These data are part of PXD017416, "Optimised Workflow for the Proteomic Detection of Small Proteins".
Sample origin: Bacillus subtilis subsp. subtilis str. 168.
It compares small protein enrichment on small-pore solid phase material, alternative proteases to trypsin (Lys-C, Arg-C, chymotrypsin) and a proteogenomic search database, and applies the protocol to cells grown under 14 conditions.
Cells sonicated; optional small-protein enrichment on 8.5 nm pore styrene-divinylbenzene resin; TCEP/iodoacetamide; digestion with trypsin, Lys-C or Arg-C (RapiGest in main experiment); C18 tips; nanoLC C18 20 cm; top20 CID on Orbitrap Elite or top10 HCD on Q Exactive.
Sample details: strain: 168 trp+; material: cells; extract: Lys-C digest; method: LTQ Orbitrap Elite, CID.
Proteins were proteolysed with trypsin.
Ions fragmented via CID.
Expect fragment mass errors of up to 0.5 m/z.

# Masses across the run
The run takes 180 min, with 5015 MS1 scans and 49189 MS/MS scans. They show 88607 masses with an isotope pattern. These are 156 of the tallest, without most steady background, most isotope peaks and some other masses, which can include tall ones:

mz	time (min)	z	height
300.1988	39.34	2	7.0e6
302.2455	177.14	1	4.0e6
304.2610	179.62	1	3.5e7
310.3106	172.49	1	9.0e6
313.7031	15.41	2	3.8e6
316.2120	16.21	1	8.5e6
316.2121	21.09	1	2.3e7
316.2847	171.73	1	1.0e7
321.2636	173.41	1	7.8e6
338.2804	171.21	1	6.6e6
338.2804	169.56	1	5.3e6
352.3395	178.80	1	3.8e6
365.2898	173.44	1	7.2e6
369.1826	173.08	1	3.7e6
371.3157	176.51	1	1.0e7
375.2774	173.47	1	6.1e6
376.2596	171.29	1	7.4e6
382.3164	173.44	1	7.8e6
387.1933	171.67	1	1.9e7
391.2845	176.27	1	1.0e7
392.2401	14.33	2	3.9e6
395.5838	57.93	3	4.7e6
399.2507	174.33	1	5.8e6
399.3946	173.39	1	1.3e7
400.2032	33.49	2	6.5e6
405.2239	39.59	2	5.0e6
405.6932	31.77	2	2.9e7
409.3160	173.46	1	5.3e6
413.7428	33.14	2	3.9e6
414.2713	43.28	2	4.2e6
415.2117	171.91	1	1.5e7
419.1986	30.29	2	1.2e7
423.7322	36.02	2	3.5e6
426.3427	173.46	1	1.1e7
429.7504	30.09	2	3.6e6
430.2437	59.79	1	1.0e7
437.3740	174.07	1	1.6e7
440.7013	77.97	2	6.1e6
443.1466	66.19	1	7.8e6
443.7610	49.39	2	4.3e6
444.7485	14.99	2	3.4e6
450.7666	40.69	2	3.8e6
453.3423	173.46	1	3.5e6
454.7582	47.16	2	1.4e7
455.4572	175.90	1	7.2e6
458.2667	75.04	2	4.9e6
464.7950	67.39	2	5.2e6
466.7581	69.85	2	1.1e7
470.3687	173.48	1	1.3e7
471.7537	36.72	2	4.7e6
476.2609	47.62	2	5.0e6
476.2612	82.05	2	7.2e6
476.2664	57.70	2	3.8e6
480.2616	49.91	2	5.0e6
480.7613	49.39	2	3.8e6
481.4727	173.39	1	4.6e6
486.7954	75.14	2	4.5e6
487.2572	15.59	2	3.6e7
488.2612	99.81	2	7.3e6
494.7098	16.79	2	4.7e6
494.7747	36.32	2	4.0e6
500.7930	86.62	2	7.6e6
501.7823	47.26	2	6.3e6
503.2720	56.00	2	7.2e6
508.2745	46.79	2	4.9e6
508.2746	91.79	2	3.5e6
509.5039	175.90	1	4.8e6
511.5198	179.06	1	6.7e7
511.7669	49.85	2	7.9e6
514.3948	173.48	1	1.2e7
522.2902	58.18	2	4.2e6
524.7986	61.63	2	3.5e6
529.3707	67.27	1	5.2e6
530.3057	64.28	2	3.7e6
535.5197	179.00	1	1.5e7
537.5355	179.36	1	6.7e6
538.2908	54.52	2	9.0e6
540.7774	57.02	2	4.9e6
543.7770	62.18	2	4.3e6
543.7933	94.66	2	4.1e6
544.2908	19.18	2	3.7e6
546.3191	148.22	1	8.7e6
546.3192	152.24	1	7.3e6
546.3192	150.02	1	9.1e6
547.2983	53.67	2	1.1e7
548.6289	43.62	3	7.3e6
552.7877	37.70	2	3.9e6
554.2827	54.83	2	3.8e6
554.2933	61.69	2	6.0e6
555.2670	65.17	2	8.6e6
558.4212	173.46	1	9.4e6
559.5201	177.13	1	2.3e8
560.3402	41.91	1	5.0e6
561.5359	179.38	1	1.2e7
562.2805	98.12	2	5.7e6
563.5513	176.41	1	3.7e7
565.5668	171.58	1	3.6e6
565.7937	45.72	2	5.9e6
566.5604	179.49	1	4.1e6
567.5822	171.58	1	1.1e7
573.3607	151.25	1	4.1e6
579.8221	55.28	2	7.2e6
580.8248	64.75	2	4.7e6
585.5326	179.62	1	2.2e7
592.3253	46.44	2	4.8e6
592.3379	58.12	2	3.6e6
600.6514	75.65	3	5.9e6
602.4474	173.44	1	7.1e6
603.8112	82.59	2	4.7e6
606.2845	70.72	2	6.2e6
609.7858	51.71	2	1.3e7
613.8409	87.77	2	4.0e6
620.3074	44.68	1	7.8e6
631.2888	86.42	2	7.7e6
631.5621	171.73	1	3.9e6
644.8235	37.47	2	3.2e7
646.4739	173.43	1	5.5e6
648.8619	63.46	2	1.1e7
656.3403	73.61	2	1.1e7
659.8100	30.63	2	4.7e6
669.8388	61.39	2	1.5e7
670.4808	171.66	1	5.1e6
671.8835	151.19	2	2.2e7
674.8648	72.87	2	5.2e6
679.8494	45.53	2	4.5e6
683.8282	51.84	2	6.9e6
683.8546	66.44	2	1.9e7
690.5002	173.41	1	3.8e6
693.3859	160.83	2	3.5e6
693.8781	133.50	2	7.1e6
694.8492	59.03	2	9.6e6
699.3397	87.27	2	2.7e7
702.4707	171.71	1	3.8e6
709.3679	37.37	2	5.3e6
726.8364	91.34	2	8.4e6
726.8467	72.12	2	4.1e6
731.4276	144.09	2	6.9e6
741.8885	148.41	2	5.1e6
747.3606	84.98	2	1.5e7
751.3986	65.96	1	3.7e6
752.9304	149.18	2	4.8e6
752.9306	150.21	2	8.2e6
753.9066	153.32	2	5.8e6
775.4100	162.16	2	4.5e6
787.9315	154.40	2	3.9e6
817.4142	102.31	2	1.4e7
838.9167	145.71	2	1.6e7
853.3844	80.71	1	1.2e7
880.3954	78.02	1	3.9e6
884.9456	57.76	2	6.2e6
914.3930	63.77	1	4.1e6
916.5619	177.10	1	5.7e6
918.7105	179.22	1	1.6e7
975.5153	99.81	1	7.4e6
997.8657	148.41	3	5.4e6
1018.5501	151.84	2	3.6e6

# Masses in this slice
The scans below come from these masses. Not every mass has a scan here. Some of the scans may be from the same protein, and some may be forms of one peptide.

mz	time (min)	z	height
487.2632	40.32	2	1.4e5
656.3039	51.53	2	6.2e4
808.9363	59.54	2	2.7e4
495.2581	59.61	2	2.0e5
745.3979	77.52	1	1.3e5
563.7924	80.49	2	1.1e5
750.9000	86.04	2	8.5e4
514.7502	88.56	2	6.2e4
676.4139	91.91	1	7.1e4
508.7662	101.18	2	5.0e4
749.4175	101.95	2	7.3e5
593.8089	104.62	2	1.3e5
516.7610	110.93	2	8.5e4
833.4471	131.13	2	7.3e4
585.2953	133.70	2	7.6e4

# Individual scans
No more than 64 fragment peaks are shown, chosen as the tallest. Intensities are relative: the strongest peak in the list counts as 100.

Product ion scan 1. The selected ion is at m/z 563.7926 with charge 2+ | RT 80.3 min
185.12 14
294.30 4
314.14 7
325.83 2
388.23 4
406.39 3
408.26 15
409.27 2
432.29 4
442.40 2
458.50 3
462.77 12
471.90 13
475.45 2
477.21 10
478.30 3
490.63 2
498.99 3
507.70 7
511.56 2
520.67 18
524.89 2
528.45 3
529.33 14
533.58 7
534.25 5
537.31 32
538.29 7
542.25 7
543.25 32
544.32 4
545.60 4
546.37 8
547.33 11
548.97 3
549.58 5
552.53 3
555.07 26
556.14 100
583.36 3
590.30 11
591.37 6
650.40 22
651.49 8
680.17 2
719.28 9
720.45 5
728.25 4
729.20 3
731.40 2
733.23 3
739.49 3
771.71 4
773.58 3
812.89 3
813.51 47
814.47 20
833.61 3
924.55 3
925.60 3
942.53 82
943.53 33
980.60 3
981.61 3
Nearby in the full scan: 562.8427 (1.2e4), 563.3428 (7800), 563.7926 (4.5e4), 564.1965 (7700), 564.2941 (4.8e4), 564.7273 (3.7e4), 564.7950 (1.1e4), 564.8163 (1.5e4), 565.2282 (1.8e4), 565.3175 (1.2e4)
Likeliest peptide: AIEYLENFK
How sure: near certain, 99%
From: Nicotinate phosphoribosyltransferase (pncB, O32090)
Matched peaks:
185.12	b2
294.30	y2
314.14	b3
408.26	y3
409.27	y3 13C
462.77	y7-H2O 2+
471.90	y7 2+
477.21	b4
478.30	b4 13C
537.31	y4
538.29	y4 13C
555.07	p-H2O 2+
590.30	b5
591.37	b5 13C
650.40	y5
651.49	y5 13C
719.28	b6
720.45	b6 13C
813.51	y6
814.47	y6 13C
924.55	y7-H2O
942.53	y7
943.53	y7 13C
980.60	b8

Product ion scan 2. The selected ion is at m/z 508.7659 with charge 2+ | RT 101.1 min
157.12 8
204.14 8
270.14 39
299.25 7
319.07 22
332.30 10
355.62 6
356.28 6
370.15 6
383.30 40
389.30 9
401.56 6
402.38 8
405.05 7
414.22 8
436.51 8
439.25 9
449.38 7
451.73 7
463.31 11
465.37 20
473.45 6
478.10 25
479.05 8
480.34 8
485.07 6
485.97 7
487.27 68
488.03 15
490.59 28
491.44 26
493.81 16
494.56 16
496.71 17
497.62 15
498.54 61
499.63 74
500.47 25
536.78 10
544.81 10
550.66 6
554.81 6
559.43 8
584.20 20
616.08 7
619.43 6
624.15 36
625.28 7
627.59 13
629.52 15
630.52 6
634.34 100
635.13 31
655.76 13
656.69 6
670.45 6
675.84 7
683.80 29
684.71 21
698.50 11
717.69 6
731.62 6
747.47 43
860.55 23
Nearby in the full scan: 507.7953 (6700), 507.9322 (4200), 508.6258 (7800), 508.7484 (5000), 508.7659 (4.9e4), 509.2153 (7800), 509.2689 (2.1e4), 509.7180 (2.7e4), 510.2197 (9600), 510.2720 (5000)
Likeliest peptide: not identified

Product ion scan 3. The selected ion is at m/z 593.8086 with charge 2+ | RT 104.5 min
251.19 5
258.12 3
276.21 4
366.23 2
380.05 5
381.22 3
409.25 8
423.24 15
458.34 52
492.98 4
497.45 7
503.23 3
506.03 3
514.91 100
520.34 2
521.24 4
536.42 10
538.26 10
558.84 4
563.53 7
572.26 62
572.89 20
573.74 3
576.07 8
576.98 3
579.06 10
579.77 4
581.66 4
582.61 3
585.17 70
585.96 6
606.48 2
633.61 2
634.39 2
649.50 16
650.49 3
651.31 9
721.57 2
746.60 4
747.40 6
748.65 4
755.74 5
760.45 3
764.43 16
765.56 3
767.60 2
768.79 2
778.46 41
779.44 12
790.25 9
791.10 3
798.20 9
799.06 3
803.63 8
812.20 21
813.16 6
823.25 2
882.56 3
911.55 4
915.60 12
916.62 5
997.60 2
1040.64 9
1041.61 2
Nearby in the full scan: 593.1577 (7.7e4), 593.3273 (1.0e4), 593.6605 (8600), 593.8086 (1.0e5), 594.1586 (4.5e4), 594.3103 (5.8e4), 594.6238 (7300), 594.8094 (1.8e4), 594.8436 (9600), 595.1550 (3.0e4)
Likeliest peptide: (+43.01)-DLHELIFEK
How sure: likely, 80%
Next best: none of these, long shot, 20%
From: Nicotinate phosphoribosyltransferase (pncB, O32090), if the peptide is right
Matched peaks:
258.12	y2-H2O
276.21	y2
409.25	b3
423.24	y3
458.34	y7 2+
514.91	y8 2+
520.34	b4-H2O
536.42	y4
538.26	b4
585.17	p-H2O 2+
649.50	y5
650.49	y5 13C
651.31	b5
760.45	y6-H2O
764.43	b6
765.56	b6 13C
778.46	y6
779.44	y6 13C
911.55	b7
915.60	y7
916.62	y7 13C
1040.64	b8
1041.61	b8 13C

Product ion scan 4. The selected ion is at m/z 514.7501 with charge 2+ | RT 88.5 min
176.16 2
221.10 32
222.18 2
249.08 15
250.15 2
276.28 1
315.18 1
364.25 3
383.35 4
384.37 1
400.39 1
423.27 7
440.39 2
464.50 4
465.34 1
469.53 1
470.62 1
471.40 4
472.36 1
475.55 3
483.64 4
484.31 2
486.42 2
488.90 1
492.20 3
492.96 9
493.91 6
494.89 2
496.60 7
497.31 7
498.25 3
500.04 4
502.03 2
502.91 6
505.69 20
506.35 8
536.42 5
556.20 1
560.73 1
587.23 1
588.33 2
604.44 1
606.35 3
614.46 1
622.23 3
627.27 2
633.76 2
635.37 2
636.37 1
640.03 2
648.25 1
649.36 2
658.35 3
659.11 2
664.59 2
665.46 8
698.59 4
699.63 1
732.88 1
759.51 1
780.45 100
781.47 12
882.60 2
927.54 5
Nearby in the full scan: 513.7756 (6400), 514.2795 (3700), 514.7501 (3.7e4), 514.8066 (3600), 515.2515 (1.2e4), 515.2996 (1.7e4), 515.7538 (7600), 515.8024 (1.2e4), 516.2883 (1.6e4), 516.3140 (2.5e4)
Likeliest peptide: TFDELFEK
How sure: near certain, 99%
From: Putative RNA methyltransferase YpsC (ypsC, P50840)
Matched peaks:
221.10	a2
249.08	b2
364.25	b3
423.27	y3
464.50	y7 2+
505.69	p-H2O 2+
536.42	y4
606.35	b5
665.46	y5
780.45	y6
781.47	y6 13C
927.54	y7

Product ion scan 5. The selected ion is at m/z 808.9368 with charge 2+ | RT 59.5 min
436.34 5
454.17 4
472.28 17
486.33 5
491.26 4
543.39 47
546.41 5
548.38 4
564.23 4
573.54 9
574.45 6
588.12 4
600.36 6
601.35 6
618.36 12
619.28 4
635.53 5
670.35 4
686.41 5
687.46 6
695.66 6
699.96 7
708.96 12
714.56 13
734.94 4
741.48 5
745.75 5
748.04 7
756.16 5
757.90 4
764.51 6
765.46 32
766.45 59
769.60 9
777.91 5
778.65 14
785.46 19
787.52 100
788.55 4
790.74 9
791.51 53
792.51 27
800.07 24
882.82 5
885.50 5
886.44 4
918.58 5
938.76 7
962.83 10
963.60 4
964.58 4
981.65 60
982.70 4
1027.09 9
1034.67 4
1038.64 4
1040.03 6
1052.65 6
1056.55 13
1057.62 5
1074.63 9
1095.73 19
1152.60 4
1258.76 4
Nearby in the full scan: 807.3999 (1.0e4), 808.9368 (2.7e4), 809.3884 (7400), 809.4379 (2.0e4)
Likeliest peptide: unknown

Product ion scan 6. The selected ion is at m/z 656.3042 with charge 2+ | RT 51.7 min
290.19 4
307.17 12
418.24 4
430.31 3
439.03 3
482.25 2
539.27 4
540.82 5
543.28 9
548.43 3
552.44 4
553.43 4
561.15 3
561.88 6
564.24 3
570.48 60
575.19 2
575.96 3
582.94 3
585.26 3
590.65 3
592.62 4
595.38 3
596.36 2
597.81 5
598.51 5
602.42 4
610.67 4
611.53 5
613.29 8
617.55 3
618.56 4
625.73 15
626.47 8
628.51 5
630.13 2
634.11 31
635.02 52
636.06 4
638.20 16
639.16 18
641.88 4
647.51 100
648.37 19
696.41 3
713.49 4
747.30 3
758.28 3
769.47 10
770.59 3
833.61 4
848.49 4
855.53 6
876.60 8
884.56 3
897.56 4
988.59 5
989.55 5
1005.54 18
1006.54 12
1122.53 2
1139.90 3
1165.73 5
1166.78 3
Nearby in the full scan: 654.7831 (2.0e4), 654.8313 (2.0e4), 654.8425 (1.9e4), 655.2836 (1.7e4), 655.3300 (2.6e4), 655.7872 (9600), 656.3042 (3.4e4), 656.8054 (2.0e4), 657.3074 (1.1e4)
Likeliest peptide: (+43.01)-EVRDLGYEC(+57.02)K
How sure: very likely, 85%
Next best: none of these, long shot, 15%
From: Putative RNA methyltransferase YpsC (ypsC, P50840)
Matched peaks:
290.19	y2-NH3
307.17	y2
418.24	y3-H2O
543.28	b4
570.48	y9 2+
647.51	p-H2O 2+
696.41	b6-NH3
713.49	b6
769.47	y6
770.59	y6 13C
848.49	a7
876.60	b7
884.56	y7
988.59	b8-NH3
1005.54	b8
1006.54	b8 13C

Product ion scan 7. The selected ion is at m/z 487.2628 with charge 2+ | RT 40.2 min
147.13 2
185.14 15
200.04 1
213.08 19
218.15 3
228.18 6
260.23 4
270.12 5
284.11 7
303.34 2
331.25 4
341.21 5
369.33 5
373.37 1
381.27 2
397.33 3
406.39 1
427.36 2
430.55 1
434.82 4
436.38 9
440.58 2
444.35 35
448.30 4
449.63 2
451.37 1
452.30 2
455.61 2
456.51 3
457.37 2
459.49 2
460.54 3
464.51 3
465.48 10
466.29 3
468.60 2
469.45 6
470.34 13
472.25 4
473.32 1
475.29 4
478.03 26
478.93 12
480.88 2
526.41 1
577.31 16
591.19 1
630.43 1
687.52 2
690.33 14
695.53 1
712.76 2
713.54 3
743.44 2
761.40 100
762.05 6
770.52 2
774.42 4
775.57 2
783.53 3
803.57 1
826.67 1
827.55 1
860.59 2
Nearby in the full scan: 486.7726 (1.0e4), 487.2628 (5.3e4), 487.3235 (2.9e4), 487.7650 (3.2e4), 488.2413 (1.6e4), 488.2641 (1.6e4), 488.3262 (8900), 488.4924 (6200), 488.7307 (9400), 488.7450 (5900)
Likeliest peptide: LVAIEEDGK
How sure: near certain, 99%
From: Nicotinate phosphoribosyltransferase (pncB, O32090)
Matched peaks:
185.14	a2
213.08	b2
284.11	b3
369.33	a4
397.33	b4
448.30	y4
478.03	p-H2O 2+
577.31	y5
690.33	y6
761.40	y7
770.52	b7
860.59	y8

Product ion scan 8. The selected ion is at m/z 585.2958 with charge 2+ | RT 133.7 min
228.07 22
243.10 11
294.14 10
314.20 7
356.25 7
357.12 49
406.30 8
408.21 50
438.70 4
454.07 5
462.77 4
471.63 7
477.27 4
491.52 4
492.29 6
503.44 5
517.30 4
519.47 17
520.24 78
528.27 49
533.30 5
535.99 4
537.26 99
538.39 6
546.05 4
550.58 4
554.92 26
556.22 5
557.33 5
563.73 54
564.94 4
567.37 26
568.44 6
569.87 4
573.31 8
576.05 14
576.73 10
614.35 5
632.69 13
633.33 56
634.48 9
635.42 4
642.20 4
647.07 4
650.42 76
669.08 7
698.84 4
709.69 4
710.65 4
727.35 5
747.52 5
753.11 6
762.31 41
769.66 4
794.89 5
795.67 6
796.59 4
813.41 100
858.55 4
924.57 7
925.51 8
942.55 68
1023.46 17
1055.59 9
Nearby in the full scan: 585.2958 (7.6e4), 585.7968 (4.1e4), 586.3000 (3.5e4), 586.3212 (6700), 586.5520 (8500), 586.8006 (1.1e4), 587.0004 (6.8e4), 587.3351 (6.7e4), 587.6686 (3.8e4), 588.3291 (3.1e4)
Against scan 1, this peptide measures about 43.01 Da heavier. Recurring here: that scan's y2, y3, y4, y5, y6 and y7. Shifted by that mass: that scan's b2 to 228.07, b3 to 357.12, b4 to 520.24, b5 to 633.33, b6 to 762.31.
Likeliest peptide: (+43.01)-AIEYLENFK
How sure: very likely, 90%
From: Nicotinate phosphoribosyltransferase (pncB, O32090)
Matched peaks:
228.07	b2
294.14	y2
357.12	b3
408.21	y3
519.47	y8-H2O 2+
520.24	b4
528.27	y8 2+
537.26	y4
538.39	y4 13C
576.05	p-H2O 2+
633.33	b5
634.48	b5 13C
650.42	y5
762.31	b6
813.41	y6
925.51	y7-NH3
942.55	y7
1023.46	b8
1055.59	y8

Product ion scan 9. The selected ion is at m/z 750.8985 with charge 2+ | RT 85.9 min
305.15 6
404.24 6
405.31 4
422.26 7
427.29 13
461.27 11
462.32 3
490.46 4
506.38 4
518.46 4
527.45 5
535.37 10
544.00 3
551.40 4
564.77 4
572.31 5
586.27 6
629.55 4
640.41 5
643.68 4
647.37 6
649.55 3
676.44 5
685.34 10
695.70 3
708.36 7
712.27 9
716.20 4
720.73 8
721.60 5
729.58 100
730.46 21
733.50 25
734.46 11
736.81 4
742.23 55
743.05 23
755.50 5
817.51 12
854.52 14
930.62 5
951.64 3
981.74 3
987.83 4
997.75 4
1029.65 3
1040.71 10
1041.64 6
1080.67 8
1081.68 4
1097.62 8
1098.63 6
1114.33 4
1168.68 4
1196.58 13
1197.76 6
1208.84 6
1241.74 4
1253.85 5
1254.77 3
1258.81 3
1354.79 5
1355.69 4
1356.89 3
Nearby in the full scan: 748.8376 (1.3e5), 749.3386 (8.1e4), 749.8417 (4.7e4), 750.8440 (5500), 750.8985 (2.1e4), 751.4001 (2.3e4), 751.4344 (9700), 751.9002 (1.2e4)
Likeliest peptide: (+43.01)-AQGARIDVWGVGTK
How sure: very likely, 85%
Next best: none of these, long shot, 15%
From: Nicotinate phosphoribosyltransferase (pncB, O32090)
Matched peaks:
305.15	y3
404.24	y4
461.27	y5
462.32	y5 13C
527.45	b5
640.41	b6
647.37	y6
742.23	p-H2O 2+
755.50	b7
854.52	b8
1040.71	b9
1041.64	b9 13C
1080.67	b10-NH3
1081.68	b10-NH3 13C
1097.62	b10
1098.63	b10 13C
1168.68	a11
1196.58	b11
1197.76	b11 13C
1241.74	y12-NH3
1253.85	b12
1254.77	b12 13C
1258.81	y12
1354.79	b13
1355.69	b13 13C

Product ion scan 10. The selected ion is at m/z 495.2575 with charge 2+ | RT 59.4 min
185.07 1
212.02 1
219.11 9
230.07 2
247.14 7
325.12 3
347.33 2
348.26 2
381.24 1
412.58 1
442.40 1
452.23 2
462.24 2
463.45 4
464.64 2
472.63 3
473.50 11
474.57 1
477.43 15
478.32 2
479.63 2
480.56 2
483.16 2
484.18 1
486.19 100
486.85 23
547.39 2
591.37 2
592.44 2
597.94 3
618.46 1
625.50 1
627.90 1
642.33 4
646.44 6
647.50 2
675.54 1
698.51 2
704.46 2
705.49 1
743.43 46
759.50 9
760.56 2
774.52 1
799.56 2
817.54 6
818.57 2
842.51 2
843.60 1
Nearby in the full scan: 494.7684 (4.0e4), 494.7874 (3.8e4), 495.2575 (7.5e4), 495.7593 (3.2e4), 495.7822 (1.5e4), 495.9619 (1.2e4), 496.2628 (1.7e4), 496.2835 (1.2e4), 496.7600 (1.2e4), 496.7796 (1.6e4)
Likeliest peptide: FVTNFYAK
How sure: near certain, 99%
From: Nicotinate phosphoribosyltransferase (pncB, O32090)
Matched peaks:
219.11	a2
247.14	b2
486.19	p-H2O 2+
591.37	b5-H2O
642.33	y5
743.43	y6

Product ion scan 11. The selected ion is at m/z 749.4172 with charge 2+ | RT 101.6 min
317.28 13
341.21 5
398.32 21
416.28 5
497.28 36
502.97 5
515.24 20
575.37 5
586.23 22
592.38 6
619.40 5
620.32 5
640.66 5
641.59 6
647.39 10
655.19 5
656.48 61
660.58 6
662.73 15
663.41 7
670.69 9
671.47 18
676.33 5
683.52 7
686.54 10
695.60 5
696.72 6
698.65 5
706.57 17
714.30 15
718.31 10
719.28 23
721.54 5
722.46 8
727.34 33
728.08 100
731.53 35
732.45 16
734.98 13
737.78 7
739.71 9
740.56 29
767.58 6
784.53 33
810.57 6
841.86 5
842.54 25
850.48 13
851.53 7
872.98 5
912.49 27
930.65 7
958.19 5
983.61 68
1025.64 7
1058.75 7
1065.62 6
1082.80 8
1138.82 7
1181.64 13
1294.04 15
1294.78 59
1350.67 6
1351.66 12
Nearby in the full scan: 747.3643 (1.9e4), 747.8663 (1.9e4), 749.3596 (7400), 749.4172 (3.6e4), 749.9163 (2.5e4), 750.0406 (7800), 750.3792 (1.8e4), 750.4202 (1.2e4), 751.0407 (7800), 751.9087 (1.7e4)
Likeliest peptide: DQDLNQIGVVLVGK
How sure: near certain, 98%
From: Probable C4-dicarboxylate sensor kinase (dctS, P96601)
Matched peaks:
341.21	b3-H2O
398.32	y4-H2O
416.28	y4
497.28	y5-H2O
515.24	y5
586.23	b5
671.47	y7
714.30	b6
740.56	p-H2O 2+
767.58	y8-NH3
784.53	y8
912.49	y9
983.61	b9
1065.62	b10-NH3
1294.78	b12
1351.66	b13

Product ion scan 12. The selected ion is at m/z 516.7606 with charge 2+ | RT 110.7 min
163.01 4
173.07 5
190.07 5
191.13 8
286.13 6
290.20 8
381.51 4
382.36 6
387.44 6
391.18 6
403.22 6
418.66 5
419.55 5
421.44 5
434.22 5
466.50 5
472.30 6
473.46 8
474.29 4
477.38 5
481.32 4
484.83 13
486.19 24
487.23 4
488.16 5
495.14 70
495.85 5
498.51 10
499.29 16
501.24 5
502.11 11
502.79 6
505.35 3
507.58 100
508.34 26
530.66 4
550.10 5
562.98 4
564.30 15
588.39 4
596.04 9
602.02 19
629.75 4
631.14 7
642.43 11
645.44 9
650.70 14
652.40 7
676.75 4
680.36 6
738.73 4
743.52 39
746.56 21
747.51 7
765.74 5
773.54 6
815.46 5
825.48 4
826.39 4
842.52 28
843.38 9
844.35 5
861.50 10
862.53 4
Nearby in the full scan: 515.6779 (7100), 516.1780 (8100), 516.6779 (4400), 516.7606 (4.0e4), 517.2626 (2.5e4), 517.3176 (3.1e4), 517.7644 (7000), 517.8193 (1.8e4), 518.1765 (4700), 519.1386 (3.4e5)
Compared with scan 10, the neutral mass is about 43.01 Da heavier. Shared peaks include that scan's y5 and y6. Shifted by that mass: scan 10's b2 to 290.20.
Likeliest peptide: (+43.01)-FVTNFYAK
How sure: very likely, 90%
From: Nicotinate phosphoribosyltransferase (pncB, O32090)
Matched peaks:
191.13	b1
290.20	b2
391.18	b3
505.35	b4
507.58	p-H2O 2+
642.43	y5
652.40	b5
743.52	y6
815.46	b6
825.48	y7-NH3
842.52	y7
843.38	y7 13C

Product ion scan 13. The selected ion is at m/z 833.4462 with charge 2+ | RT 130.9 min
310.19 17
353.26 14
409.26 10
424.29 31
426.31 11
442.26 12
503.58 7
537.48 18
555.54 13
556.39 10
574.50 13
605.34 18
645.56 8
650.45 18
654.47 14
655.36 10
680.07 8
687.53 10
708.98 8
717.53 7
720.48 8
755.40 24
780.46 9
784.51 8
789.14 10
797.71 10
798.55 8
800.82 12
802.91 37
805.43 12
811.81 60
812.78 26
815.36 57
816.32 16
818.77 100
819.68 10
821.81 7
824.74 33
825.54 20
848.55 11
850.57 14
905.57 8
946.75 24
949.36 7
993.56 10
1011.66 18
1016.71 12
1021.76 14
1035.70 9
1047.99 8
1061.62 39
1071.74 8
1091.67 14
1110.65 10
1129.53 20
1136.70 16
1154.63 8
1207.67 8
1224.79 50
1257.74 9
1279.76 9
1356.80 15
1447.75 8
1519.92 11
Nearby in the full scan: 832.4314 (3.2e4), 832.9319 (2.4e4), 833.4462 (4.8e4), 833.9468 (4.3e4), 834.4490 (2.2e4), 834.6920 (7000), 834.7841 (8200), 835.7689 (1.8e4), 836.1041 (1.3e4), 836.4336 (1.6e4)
Likeliest peptide: (+43.01)-LITAYDQPALGAVYK
How sure: very likely, 85%
Next best: none of these, long shot, 15%
From: Nicotinate phosphoribosyltransferase (pncB, O32090)
Matched peaks:
310.19	y2
353.26	b3-H2O
409.26	y3
424.29	b4-H2O
442.26	b4
537.48	y5
605.34	b5
650.45	y6
720.48	b6
755.40	y14 2+
818.77	y8
819.68	y8 13C
824.74	p-H2O 2+
848.55	b7
946.75	y9
1016.71	b9
1061.62	y10
1129.53	b10
1207.67	y11-NH3
1224.79	y11
1257.74	b12
1356.80	b13
1519.92	b14

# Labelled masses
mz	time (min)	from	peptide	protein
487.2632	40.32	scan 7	LVAIEEDGK	pncB
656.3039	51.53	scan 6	(+43.01)-EVRDLGYEC(+57.02)K	ypsC
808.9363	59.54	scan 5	not assigned	-
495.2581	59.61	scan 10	FVTNFYAK	pncB
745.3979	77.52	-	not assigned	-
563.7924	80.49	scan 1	AIEYLENFK	pncB
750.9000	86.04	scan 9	(+43.01)-AQGARIDVWGVGTK	pncB
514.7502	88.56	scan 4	TFDELFEK	ypsC
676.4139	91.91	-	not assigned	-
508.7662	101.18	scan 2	not assigned	-
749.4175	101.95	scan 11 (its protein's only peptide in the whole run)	DQDLNQIGVVLVGK	dctS (rests on one peptide)
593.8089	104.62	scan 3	(+43.01)-DLHELIFEK (uncertain)	pncB, if the peptide is right
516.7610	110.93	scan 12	(+43.01)-FVTNFYAK	pncB
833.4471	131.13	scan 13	(+43.01)-LITAYDQPALGAVYK	pncB
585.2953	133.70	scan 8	(+43.01)-AIEYLENFK	pncB

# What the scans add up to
- Scans 1, 7, 8, 9, 10, 12 and 13: 5 peptides of Nicotinate phosphoribosyltransferase (pncB, O32090). These scans cover residues 60-68, 306-343 and 407-414 of its 490 residues. Scan 3 may belong here too.
- Scans 4 and 6: 2 peptides of Putative RNA methyltransferase YpsC (ypsC, P50840). These scans cover residues 21-30 and 69-76 of its 385 residues.